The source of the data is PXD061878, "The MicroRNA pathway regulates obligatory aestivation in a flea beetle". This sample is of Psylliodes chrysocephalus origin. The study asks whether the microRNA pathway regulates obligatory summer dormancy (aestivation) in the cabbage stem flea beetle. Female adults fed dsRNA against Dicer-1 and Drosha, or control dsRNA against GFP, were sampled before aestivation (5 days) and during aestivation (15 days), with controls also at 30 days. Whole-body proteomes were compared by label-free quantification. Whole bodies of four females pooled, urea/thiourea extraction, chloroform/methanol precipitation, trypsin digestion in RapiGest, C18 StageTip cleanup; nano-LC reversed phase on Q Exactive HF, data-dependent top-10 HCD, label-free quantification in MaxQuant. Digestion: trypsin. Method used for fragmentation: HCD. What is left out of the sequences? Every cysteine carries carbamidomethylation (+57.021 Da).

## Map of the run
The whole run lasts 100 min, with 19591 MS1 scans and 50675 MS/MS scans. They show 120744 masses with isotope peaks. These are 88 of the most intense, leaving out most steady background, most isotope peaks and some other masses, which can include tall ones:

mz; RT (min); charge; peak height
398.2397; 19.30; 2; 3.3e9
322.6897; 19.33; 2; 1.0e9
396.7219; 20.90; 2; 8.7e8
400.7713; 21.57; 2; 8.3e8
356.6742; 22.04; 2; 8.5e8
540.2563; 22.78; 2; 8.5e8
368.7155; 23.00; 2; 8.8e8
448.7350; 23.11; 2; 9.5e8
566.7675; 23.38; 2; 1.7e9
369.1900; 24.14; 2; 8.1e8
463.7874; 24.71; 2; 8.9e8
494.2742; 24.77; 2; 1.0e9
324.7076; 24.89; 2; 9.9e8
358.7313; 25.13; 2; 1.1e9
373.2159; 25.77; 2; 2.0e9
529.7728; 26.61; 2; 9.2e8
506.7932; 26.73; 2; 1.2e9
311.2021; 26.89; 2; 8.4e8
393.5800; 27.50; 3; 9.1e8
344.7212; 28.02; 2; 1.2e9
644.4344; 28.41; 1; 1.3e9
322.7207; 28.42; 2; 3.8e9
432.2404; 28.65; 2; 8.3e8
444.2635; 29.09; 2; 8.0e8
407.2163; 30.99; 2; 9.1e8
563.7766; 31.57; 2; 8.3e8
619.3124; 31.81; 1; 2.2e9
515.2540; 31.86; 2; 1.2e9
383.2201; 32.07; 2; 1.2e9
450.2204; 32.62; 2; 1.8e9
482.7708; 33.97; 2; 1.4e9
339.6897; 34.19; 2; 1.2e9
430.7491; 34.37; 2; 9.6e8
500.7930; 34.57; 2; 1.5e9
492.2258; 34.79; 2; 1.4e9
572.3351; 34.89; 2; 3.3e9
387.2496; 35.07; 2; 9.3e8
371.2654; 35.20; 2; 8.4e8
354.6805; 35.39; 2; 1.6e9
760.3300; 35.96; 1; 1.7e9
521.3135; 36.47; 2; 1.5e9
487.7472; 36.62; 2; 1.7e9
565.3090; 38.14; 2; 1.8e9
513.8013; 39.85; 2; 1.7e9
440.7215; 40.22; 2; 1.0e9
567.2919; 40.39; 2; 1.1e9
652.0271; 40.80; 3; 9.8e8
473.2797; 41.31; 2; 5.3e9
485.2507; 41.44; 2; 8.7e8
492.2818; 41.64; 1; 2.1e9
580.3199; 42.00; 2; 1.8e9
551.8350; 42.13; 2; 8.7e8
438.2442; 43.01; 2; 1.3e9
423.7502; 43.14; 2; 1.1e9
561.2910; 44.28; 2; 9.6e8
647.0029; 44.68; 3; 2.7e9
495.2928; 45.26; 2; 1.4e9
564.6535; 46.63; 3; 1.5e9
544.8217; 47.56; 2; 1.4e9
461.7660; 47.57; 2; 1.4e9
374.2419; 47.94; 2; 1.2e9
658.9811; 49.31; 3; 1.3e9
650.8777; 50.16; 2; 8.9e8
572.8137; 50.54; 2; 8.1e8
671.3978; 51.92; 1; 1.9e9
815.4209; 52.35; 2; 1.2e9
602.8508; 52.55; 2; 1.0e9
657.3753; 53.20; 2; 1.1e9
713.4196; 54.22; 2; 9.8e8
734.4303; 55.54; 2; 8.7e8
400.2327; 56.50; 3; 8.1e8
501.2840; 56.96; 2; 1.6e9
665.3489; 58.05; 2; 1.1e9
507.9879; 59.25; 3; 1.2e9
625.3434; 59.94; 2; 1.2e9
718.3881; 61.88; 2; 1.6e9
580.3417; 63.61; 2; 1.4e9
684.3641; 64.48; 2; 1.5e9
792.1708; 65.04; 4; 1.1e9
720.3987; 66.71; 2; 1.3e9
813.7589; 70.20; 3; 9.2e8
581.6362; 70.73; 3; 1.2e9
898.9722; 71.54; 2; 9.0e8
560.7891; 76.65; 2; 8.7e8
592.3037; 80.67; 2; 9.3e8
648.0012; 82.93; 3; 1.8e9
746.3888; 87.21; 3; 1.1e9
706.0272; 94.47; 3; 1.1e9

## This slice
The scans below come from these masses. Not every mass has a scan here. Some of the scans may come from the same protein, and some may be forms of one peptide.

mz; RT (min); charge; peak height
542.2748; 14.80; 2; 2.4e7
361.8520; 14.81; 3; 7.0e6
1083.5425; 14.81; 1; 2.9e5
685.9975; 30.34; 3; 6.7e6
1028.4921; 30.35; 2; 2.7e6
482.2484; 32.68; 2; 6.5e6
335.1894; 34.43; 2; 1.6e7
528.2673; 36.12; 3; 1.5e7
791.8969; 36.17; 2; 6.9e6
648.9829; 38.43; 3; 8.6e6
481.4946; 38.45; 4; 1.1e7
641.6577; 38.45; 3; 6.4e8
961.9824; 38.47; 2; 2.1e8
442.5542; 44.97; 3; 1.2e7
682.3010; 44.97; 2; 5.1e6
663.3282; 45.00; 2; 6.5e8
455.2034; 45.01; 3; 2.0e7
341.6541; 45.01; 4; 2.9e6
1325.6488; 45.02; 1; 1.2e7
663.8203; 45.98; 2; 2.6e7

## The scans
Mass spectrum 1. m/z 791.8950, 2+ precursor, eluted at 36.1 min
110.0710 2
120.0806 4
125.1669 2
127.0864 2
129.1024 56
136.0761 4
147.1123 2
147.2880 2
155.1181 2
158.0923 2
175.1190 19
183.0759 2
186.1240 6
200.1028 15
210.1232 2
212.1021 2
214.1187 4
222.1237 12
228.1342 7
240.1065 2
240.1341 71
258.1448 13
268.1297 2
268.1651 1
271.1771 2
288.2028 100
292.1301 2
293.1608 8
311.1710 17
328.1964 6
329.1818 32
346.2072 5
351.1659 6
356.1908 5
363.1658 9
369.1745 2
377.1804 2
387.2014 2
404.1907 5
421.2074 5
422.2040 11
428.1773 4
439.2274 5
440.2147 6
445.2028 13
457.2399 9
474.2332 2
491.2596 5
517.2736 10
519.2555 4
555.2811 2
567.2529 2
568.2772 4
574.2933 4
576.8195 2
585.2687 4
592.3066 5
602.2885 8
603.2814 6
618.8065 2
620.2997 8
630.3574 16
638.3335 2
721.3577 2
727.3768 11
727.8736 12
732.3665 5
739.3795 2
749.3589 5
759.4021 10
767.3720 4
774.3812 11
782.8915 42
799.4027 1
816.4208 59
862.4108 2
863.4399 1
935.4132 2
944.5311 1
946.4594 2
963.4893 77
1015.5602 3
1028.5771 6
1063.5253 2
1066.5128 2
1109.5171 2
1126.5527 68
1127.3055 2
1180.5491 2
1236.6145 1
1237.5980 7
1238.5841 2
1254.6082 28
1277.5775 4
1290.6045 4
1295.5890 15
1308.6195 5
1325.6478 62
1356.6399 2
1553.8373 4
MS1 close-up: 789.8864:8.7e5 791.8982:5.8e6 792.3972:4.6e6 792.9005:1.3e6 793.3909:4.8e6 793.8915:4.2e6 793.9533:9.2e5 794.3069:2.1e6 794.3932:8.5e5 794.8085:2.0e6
Best match: EKAQYFGELNDLR [99%]
Protein: Myosin heavy chain, muscle (PSYICH_LOCUS1747, A0A9P0CBR1)
Labelled peaks: y2 = 288.20, y8 = 963.49, b2-H2O = 240.13, y9 = 1126.55, y11 = 1325.65, y7 = 816.42, parent-H2O(2+) = 782.89, b3 = 329.18, y10 = 1254.61, y1 = 175.12, b3-H2O = 311.17, y5 = 630.36, b11 = 1295.59, internal AQ = 200.10, b2 = 258.14, y12(2+) 13C = 727.87, y12(2+) = 727.38, y6 = 759.40, y4 = 517.27, internal AQY = 363.17, b4 = 457.24, b5-H2O = 602.29, b5 = 620.30, internal LN = 228.13, b4-NH3 = 440.21, internal KAQ = 328.20, b5-NH3 = 603.28, a5 = 592.31, b4-H2O = 439.23, b6-H2O = 749.36, internal KAQY = 491.26, b7-NH3(2+) = 404.19, y11-NH3 = 1308.62, b6 = 767.37, imm. F = 120.08, b11-H2O = 1277.58, imm. Y = 136.08, internal QY = 292.13, y8-NH3 = 946.46, a6 = 739.38, y10-H2O(2+) = 618.81, y2-NH3 = 271.18, b9 = 1066.51, y9-NH3 = 1109.52, y1-NH3 = 158.09

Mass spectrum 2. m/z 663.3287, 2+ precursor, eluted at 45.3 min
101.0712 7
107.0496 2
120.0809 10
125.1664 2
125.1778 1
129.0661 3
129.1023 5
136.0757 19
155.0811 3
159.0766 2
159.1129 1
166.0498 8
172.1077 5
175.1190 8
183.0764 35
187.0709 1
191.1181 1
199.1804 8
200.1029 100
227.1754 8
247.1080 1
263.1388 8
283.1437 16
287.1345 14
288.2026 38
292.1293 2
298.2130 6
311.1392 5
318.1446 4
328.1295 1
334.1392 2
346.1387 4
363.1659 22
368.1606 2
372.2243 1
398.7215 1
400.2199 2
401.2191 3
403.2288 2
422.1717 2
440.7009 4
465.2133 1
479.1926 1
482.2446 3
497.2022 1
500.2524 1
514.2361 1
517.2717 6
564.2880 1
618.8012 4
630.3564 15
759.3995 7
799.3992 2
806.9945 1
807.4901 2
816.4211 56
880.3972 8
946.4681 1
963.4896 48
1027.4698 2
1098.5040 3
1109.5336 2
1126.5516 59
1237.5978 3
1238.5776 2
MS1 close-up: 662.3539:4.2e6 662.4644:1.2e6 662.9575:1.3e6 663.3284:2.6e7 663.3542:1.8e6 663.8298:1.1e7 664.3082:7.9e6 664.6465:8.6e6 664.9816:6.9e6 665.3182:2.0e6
Against scan 1, this peptide measures about 257.13 Da lighter. Shared peaks include that scan's y1, y2, y4, y5, y6, y7, y8 and y9. Shifted by that mass: that scan's b4 to 200.10 (b2 here), b5 to 363.17 (b3 here).
Best match: AQYFGELNDLR [99%]
Protein: Myosin heavy chain, muscle (PSYICH_LOCUS1747, A0A9P0CBR1)
Labelled peaks: b2 = 200.10, y9 = 1126.55, y7 = 816.42, y8 = 963.49, y2 = 288.20, b2-NH3 = 183.08, b3 = 363.17, imm. Y = 136.08, internal YF-CO = 283.14, y5 = 630.36, imm. F = 120.08, y1 = 175.12, y6 = 759.40, imm. Q = 101.07, y4 = 517.27, a2 = 172.11, internal YF = 311.14, b3-NH3 = 346.14, y10-H2O(2+) = 618.80, y8(2+) = 482.24, y9-NH3 = 1109.53, y3 = 403.23, internal QY = 292.13, internal YFG = 368.16, internal GE-CO = 159.08, internal FGE = 334.14, y7-NH3 = 799.40, internal YFGE = 497.20, internal GE = 187.07, y8-NH3 = 946.47

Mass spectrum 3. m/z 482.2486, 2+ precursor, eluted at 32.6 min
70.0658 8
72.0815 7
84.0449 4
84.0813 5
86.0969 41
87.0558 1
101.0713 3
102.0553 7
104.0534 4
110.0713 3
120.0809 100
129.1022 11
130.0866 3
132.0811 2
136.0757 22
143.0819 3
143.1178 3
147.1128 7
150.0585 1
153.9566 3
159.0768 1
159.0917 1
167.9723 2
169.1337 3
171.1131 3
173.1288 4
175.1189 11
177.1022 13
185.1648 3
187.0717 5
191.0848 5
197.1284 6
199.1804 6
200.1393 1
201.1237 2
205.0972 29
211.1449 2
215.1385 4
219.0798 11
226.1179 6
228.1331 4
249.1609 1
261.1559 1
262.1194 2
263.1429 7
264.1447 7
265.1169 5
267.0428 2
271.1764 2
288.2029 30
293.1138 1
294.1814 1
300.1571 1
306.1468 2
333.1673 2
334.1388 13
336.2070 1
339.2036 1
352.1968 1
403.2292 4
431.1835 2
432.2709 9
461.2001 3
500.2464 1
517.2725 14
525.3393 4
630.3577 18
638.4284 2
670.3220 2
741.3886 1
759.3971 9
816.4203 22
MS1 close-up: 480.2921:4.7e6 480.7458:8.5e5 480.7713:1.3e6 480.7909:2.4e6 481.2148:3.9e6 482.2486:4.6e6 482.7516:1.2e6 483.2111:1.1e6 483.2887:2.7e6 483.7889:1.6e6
Relative to scan 2, this peptide measures about 362.16 Da lighter. Shared peaks include that scan's y1, y2, y3, y4, y5, y6 and y7.
Best match: FGELNDLR [99%]
Protein: Myosin heavy chain, muscle (PSYICH_LOCUS1747, A0A9P0CBR1)
Labelled peaks: imm. F = 120.08, imm. L/I = 86.10, y2 = 288.20, b2 = 205.10, y7 = 816.42, y5 = 630.36, y4 = 517.27, a2 = 177.10, b3 = 334.14, y1 = 175.12, y6 = 759.40, imm. E = 102.06, internal GE = 187.07, internal LN = 228.13, y3 = 403.23, imm. E-H2O = 84.04, a3 = 306.15, y2-NH3 = 271.18, internal GEL = 300.16, imm. N = 87.06, internal LN-CO = 200.14, y4-NH3 = 500.25, internal GE-CO = 159.08, y6-H2O = 741.39

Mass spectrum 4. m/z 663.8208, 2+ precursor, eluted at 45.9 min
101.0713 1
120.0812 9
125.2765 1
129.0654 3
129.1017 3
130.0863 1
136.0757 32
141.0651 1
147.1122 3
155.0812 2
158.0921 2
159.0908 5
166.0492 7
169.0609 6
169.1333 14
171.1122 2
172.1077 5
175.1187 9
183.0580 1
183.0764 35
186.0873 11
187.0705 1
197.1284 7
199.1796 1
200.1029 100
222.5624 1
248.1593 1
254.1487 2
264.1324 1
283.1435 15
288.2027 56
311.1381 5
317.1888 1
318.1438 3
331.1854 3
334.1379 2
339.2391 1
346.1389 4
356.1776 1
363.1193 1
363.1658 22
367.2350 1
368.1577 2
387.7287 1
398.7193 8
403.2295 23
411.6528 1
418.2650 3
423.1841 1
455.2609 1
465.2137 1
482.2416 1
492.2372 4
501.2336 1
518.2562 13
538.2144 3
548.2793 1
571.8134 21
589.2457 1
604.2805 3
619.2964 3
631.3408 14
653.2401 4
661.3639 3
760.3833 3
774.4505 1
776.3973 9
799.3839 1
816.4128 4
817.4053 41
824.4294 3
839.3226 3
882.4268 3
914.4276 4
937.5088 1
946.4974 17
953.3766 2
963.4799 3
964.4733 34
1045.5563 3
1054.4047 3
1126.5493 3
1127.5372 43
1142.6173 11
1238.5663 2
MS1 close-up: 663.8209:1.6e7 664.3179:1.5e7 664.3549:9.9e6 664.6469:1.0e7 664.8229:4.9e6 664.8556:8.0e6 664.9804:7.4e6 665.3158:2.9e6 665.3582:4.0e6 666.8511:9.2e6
Against scan 2, the neutral mass is about 0.98 Da heavier. Recurring here: scan 2's b2, b3, y1, y2 and y3. Moved by the same mass: scan 2's y4 to 518.26, y5 to 631.34, y6 to 760.38, y7 to 817.41, y8 to 964.47.
Best match: AQYFGELN(deam)DLR [99%]
Protein: Myosin heavy chain, muscle (PSYICH_LOCUS1747, A0A9P0CBR1)
Labelled peaks: b2 = 200.10, y2 = 288.20, y9 = 1127.54, y7 = 817.41, b2-NH3 = 183.08, y8 = 964.47, imm. Y = 136.08, y3 = 403.23, b3 = 363.17, internal YF-CO = 283.14, y5 = 631.34, y4 = 518.26, imm. F = 120.08, y1 = 175.12, internal GE-H2O = 169.06, internal YF = 311.14, a2 = 172.11, b3-NH3 = 346.14, y6 = 760.38, y10-H2O(2+) = 619.30, y10-NH3 = 1238.57, y1-NH3 = 158.09, internal YFG = 368.16, internal FGE = 334.14, imm. Q = 101.07, y4-NH3 = 501.23, internal GE = 187.07

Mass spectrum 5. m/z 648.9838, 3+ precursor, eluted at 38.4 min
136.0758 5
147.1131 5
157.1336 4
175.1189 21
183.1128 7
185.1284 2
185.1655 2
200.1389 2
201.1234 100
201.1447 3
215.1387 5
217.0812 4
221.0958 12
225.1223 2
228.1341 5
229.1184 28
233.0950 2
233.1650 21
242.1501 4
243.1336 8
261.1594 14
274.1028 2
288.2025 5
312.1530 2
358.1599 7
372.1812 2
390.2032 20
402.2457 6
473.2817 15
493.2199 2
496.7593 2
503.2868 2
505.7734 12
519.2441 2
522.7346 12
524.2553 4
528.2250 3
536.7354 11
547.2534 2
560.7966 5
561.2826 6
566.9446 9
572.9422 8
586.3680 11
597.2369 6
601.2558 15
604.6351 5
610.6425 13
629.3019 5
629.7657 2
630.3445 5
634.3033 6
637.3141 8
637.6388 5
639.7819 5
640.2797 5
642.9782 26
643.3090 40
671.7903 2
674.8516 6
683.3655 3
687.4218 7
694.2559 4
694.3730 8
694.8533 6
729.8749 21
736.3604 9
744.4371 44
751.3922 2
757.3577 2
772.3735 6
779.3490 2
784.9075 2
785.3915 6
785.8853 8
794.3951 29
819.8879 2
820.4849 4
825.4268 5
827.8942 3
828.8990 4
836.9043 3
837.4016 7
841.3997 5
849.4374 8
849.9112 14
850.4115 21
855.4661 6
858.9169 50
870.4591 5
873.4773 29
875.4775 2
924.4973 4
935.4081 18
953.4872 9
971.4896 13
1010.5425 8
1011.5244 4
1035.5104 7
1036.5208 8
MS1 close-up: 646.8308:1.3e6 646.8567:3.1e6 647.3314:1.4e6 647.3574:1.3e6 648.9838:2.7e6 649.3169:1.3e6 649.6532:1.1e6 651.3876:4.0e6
Best match: DLEEANIQHEGTLANLR plus a sodium ion in place of a proton (+21.982 Da), site not determined [90%]
Protein: Myosin heavy chain, muscle (PSYICH_LOCUS1747, A0A9P0CBR1)
Labelled peaks: a2 = 201.12, y15(2+) = 858.92, y7 = 744.44, parent-NH3(3+) = 643.31, y14(2+) = 794.40, y8 = 873.48, b2 = 229.12, parent-H2O(3+) = 642.98, y15-NH3(2+) = 850.41, y1 = 175.12, b8 = 935.41, b10(2+) = 601.26, y4 = 473.28, y15-H2O(2+) = 849.91, y16(3+) = 610.64, y9(2+) = 505.77, y5 = 586.37, b9(2+) = 536.74, internal LE = 243.13, y9 = 1010.54, y14-NH3(2+) = 785.89, y6 = 687.42, b3 = 358.16, y14-H2O(2+) = 785.39, y3 = 402.25, y10-NH3(2+) = 561.28, y8-H2O = 855.47, y12-NH3(2+) = 674.85, internal NI = 228.13, y10-H2O(2+) = 560.80, y2 = 288.20, internal TL = 215.14, internal IQ = 242.15, b6 = 694.26, internal LA-CO = 157.13, y12(2+) = 683.37, b9-NH3(2+) = 528.23, internal LE-H2O = 225.12, internal NI-CO = 200.14, b11(2+) = 629.77, internal LA = 185.13

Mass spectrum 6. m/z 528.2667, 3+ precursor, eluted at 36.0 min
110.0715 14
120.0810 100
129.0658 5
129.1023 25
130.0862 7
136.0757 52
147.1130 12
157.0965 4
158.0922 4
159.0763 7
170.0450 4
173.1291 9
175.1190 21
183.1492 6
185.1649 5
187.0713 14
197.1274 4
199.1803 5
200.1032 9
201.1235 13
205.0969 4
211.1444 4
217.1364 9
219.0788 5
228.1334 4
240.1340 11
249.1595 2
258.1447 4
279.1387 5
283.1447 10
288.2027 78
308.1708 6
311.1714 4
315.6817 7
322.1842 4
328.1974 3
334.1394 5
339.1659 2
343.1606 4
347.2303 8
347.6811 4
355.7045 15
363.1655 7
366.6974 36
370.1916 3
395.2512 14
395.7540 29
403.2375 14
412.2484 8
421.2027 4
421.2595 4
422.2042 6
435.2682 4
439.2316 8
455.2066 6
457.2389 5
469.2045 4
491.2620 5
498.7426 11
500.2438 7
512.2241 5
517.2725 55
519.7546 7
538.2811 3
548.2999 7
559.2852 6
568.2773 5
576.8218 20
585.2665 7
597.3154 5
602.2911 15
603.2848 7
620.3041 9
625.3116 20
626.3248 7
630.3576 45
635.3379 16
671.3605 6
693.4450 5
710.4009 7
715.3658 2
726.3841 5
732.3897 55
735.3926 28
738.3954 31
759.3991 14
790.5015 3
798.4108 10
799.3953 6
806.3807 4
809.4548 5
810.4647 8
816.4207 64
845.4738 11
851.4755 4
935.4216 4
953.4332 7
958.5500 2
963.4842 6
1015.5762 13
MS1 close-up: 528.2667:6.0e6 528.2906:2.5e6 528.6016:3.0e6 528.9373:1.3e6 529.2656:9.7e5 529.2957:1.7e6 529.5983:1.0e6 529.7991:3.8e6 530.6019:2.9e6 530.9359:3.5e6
The same neutral mass as scan 1, in a different charge state and at about the same time. Recurring here: scan 1's b5, y1, y2, y4, y5, y6, y7 and y8.
Best match: EKAQYFGELNDLR [99%]
Protein: Myosin heavy chain, muscle (PSYICH_LOCUS1747, A0A9P0CBR1)
Labelled peaks: imm. F = 120.08, y2 = 288.20, y7 = 816.42, y4 = 517.27, imm. Y = 136.08, y5 = 630.36, y1 = 175.12, b5-H2O = 602.29, internal GE = 187.07, y6 = 759.40, b2-H2O = 240.13, y7-H2O = 798.41, internal AQ = 200.10, b5 = 620.30, b4-H2O = 439.23, y4-NH3 = 500.24, b8 = 953.43, internal AQY = 363.17, y5(2+) = 315.68, internal GE-CO = 159.08, y7-NH3 = 799.40, y8 = 963.48, internal KAQY = 491.26, internal FGE = 334.14, b4 = 457.24, b2 = 258.14, b8-H2O = 935.42, b7-H2O = 806.38, y1-NH3 = 158.09, internal FG = 205.10, b3-H2O = 311.17, internal LND = 343.16, internal LN = 228.13, internal KAQ = 328.20

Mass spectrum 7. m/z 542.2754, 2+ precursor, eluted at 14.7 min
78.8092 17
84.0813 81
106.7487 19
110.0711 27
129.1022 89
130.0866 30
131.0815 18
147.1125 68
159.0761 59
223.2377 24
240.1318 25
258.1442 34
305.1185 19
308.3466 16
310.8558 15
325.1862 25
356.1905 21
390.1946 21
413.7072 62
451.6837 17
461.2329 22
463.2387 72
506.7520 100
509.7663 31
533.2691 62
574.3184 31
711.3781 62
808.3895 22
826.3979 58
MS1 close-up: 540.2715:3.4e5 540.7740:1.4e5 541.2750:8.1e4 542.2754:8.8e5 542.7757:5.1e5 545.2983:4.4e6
Best match: ASVDHLANEK [99%]
Protein: Myosin heavy chain, muscle (PSYICH_LOCUS1747, A0A9P0CBR1)
Labelled peaks: y9(2+) = 506.75, y1-H2O = 129.10, imm. K-NH3 = 84.08, y8(2+) = 463.24, y1 = 147.11, y6 = 711.38, parent-H2O(2+) = 533.27, y7(2+) = 413.71, b2 = 159.08, y7 = 826.40, b3 = 258.14, y5 = 574.32, y1-NH3 = 130.09, imm. H = 110.07, b3-H2O = 240.13, y4 = 461.23, b8 = 808.39, y3 = 390.19, y6(2+) = 356.19, a2 = 131.08

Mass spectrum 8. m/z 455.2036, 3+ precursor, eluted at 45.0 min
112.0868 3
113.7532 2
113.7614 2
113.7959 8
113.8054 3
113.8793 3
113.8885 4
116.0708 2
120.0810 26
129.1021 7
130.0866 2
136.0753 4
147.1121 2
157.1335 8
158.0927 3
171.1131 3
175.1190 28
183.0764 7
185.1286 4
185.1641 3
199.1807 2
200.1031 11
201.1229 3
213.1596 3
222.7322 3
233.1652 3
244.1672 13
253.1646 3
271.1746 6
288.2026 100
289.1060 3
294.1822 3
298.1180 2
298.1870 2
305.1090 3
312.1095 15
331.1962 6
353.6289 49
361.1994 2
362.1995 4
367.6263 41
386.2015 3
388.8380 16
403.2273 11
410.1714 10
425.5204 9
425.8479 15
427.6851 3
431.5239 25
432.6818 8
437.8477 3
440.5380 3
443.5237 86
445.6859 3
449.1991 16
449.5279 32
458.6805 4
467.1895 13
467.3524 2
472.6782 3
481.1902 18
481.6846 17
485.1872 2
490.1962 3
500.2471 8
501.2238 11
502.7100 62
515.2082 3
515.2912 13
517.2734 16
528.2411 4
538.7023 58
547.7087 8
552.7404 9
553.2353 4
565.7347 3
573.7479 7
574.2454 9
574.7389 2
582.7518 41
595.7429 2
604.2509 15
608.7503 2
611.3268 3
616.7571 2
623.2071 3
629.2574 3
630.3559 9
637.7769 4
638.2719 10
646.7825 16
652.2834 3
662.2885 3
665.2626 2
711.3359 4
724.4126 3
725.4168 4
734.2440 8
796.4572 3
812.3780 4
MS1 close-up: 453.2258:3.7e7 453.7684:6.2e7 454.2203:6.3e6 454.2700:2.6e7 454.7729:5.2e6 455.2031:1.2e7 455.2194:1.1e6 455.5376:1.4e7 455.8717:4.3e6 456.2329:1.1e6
Compared with scan 2, this peptide measures about 37.95 Da heavier. The peaks in common include scan 2's b2, y1, y2, y3, y4 and y5. Moved by the same mass, divided by the ion's charge: scan 2's y8(2+) to 501.22.
Best match: AQYFGELNDLR with a calcium ion in place of two protons (+37.947 Da); the site is not settled [90%]
Protein: Myosin heavy chain, muscle (PSYICH_LOCUS1747, A0A9P0CBR1)
Labelled peaks: y2 = 288.20, y9(2+) = 582.75, parent-NH3(3+) = 449.53, y1 = 175.12, imm. F = 120.08, y10(3+) = 431.52, y10(2+) = 646.78, y4 = 517.27, parent-H2O(3+) = 449.20, y9(3+) = 388.84, y3 = 403.23, b2 = 200.10, y8(2+) = 501.22, y10-NH3(2+) = 638.27, y9-NH3(2+) = 574.25, y5 = 630.36, b6 = 734.24, y4-NH3 = 500.25, y9-H2O(2+) = 573.75, b2-NH3 = 183.08, y2-NH3 = 271.17, imm. Y = 136.08, y10-H2O(2+) = 637.78, y7(2+) = 427.69, y1-NH3 = 158.09, imm. R-NH3 = 112.09, y3-NH3 = 386.20

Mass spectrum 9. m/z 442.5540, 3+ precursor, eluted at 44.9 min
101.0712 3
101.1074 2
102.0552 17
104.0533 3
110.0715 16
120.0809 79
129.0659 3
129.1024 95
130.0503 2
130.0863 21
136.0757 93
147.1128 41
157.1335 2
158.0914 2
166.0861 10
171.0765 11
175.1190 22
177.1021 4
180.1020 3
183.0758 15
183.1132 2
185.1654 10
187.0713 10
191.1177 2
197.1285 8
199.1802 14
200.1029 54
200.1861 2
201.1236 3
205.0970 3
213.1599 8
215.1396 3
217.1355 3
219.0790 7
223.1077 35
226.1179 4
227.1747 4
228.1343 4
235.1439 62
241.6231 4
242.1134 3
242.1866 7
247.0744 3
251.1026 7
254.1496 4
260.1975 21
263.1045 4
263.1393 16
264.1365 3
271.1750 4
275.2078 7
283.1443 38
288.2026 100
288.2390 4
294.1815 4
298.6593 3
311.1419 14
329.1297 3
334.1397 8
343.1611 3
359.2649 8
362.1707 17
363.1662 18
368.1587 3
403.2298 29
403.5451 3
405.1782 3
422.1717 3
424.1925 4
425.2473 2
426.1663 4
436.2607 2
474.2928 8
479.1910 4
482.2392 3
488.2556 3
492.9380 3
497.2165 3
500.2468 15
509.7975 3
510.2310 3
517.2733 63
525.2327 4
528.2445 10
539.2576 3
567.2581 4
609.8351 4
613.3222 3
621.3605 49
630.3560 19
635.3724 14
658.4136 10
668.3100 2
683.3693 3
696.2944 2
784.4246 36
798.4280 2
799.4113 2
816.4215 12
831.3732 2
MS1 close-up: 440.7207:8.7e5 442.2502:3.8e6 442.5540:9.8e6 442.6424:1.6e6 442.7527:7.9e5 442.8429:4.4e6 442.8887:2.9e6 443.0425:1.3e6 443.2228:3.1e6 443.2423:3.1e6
Same neutral mass as scan 2, in a different charge state and at about the same time. Recurring here: scan 2's b2, b3, y1, y2, y3, y4, y5 and y7.
Best match: AQYFGELNDLR [99%]
Protein: Myosin heavy chain, muscle (PSYICH_LOCUS1747, A0A9P0CBR1)
Labelled peaks: y2 = 288.20, imm. Y = 136.08, imm. F = 120.08, y4 = 517.27, b2 = 200.10, y3 = 403.23, y1 = 175.12, y5 = 630.36, b3 = 363.17, imm. E = 102.06, b2-NH3 = 183.08, y4-NH3 = 500.25, y7 = 816.42, internal GE = 187.07, internal FGE = 334.14, internal FG-CO = 177.10, y2-NH3 = 271.18, internal LN = 228.13, b5 = 567.26, a4 = 482.24, b4 = 510.23, internal LND = 343.16, imm. Q = 101.07, a5 = 539.26, internal YFG = 368.16, internal FG = 205.10, b6 = 696.29, y1-NH3 = 158.09

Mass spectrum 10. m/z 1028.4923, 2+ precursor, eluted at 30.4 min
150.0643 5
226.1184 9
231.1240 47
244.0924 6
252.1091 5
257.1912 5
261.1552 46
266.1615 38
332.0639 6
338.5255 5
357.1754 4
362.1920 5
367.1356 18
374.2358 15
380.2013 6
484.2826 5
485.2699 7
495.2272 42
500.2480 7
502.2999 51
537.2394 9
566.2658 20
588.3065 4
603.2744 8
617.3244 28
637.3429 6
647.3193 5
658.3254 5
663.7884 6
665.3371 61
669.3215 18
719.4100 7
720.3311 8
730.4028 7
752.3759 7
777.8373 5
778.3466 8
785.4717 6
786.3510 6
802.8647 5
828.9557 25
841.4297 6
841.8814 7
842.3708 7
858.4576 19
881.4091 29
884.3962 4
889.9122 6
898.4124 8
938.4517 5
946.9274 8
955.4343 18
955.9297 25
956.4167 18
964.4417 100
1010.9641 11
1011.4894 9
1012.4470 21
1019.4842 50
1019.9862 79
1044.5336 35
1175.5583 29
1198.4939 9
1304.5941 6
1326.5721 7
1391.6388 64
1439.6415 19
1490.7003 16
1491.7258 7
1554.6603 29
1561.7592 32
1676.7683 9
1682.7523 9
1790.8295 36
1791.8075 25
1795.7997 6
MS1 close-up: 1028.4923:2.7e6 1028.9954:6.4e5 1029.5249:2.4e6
Best match: KHNDAVSEMGEQIDQLNK [99%]
Protein: Myosin heavy chain, muscle (PSYICH_LOCUS1747, A0A9P0CBR1)
Labelled peaks: y17(2+) = 964.44, parent-NH3(2+) = 1019.99, y12 = 1391.64, b6 = 665.34, y4 = 502.30, parent-H2O(2+) = 1019.48, y2 = 261.16, b4 = 495.23, b2 = 266.16, y16 = 1790.83, y9 = 1044.53, y14 = 1561.76, y10 = 1175.56, b14 = 1554.66, b8 = 881.41, y5 = 617.32, y17-NH3(2+) = 955.93, b9 = 1012.45, b5 = 566.27, y7 = 858.46, b13 = 1439.64, b17(2+) = 955.43, internal HND = 367.14, y13 = 1490.70, y3 = 374.24, y15 = 1676.77, b11 = 1198.49, b15 = 1682.75, b17-NH3(2+) = 946.93, b16(2+) = 898.41, b13(2+) = 720.33, b7 = 752.38, b12 = 1326.57, b15(2+) = 841.88, y6 = 730.40, y4-NH3 = 485.27, a6 = 637.34, y11 = 1304.59, b3 = 380.20, b16-NH3(2+) = 889.91, b16 = 1795.80, y7-NH3 = 841.43, internal DQ = 244.09, b12(2+) = 663.79, b3-H2O = 362.19, internal HN = 252.11, b14(2+) = 777.84, b6-H2O = 647.32, y4-H2O = 484.28, internal QID = 357.18

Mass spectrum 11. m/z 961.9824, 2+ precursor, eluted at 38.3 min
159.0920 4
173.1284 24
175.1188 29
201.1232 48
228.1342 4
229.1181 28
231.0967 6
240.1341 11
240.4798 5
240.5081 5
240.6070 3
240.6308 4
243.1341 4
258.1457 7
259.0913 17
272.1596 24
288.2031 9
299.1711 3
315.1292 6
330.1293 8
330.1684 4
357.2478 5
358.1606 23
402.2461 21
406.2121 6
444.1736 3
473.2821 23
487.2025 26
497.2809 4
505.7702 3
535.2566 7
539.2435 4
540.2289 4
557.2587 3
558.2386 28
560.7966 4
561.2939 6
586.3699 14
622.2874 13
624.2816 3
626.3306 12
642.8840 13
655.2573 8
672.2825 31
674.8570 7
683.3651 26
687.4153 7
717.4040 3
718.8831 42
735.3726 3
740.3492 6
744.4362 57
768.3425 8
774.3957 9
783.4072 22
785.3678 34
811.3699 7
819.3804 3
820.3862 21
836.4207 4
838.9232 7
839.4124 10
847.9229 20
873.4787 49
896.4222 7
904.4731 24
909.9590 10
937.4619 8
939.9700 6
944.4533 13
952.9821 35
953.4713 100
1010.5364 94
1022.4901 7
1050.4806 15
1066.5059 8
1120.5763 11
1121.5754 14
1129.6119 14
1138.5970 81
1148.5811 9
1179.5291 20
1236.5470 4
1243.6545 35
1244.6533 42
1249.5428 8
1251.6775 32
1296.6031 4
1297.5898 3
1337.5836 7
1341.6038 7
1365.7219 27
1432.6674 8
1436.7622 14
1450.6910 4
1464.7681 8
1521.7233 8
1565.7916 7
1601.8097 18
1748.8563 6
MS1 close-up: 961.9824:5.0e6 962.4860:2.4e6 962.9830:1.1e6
Compared with scan 5, the neutral mass is about 21.98 Da lighter. Shared peaks include scan 5's y4, y5, y6, y7, y8, y9, y9(2+) and y12(2+). Shifted by that mass, divided by the ion's charge: scan 5's b6 to 672.28, y14(2+) to 783.41, y15(2+) to 847.92.
Best match: DLEEANIQHEGTLANLR [99%]
Protein: Myosin heavy chain, muscle (PSYICH_LOCUS1747, A0A9P0CBR1)
Labelled peaks: parent-NH3(2+) = 953.47, y9 = 1010.54, y10 = 1138.60, y7 = 744.44, y8 = 873.48, a2 = 201.12, y13(2+) = 718.88, parent-H2O(2+) = 952.98, b7 = 785.37, y11 = 1251.68, b6 = 672.28, y1 = 175.12, b5 = 558.24, b2 = 229.12, y12 = 1365.72, y12(2+) = 683.37, b4 = 487.20, internal GTL = 272.16, y16(2+) = 904.47, y4 = 473.28, b3 = 358.16, y14(2+) = 783.41, y3 = 402.25, y15(2+) = 847.92, b10 = 1179.53, internal EE = 259.09, b9 = 1050.48, y13 = 1436.76, y10-NH3 = 1121.58, y5 = 586.37, y10-H2O = 1120.58, y15-NH3(2+) = 839.41, y2 = 288.20, y14-H2O(2+) = 774.40, internal EEA = 330.13, b13-H2O = 1432.67, b6-NH3 = 655.26, b7-NH3 = 768.34, b14 = 1521.72, y12-NH3(2+) = 674.86, y6 = 687.42, y15-H2O(2+) = 838.92, a9 = 1022.49, b12 = 1337.58, y14 = 1565.79, b16 = 1748.86, y10-NH3(2+) = 561.29, internal EAN = 315.13, internal EE-CO = 231.10, internal LE = 243.13, y10-H2O(2+) = 560.80, internal NI = 228.13, b13 = 1450.69, b5-H2O = 540.23, b11 = 1236.55, a3 = 330.17, internal ANI = 299.17, internal EEAN = 444.17, y9(2+) = 505.77

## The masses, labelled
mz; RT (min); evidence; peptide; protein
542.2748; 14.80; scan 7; ASVDHLANEK; Myosin heavy chain, muscle (A0A9P0CBR1)
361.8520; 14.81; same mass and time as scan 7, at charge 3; ASVDHLANEK; Myosin heavy chain, muscle (A0A9P0CBR1)
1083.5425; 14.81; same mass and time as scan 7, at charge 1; ASVDHLANEK; Myosin heavy chain, muscle (A0A9P0CBR1)
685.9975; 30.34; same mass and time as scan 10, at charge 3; KHNDAVSEMGEQIDQLNK; Myosin heavy chain, muscle (A0A9P0CBR1)
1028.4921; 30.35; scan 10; KHNDAVSEMGEQIDQLNK; Myosin heavy chain, muscle (A0A9P0CBR1)
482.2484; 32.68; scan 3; FGELNDLR; Myosin heavy chain, muscle (A0A9P0CBR1)
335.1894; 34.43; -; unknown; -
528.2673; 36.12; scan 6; EKAQYFGELNDLR; Myosin heavy chain, muscle (A0A9P0CBR1)
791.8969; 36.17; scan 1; EKAQYFGELNDLR; Myosin heavy chain, muscle (A0A9P0CBR1)
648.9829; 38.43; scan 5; DLEEANIQHEGTLANLR with a sodium ion in place of a proton (+21.982 Da); the site is not settled; Myosin heavy chain, muscle (A0A9P0CBR1)
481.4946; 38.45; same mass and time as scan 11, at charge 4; DLEEANIQHEGTLANLR; Myosin heavy chain, muscle (A0A9P0CBR1)
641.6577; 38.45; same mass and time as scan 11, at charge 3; DLEEANIQHEGTLANLR; Myosin heavy chain, muscle (A0A9P0CBR1)
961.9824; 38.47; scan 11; DLEEANIQHEGTLANLR; Myosin heavy chain, muscle (A0A9P0CBR1)
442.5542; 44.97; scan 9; AQYFGELNDLR; Myosin heavy chain, muscle (A0A9P0CBR1)
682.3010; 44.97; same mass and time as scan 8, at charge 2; AQYFGELNDLR + a calcium ion in place of two protons (+37.947 Da) (site open); Myosin heavy chain, muscle (A0A9P0CBR1)
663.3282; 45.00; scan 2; AQYFGELNDLR; Myosin heavy chain, muscle (A0A9P0CBR1)
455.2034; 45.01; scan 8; AQYFGELNDLR and a calcium ion in place of two protons (+37.947 Da), position not fixed by the fragments; Myosin heavy chain, muscle (A0A9P0CBR1)
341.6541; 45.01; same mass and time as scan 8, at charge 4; AQYFGELNDLR, carrying a calcium ion in place of two protons (+37.947 Da) at an undetermined site; Myosin heavy chain, muscle (A0A9P0CBR1)
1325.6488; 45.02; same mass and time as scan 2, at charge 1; AQYFGELNDLR; Myosin heavy chain, muscle (A0A9P0CBR1)
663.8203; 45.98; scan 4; AQYFGELN(deam)DLR; Myosin heavy chain, muscle (A0A9P0CBR1)

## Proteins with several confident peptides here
- Scans 1, 2, 3, 4, 5, 6, 7, 8, 9, 10 and 11: 6 peptides of Myosin heavy chain, muscle (PSYICH_LOCUS1747, A0A9P0CBR1). These scans cover residues 1174-1190, 1192-1209 and 1217-1239 of its 1962 residues.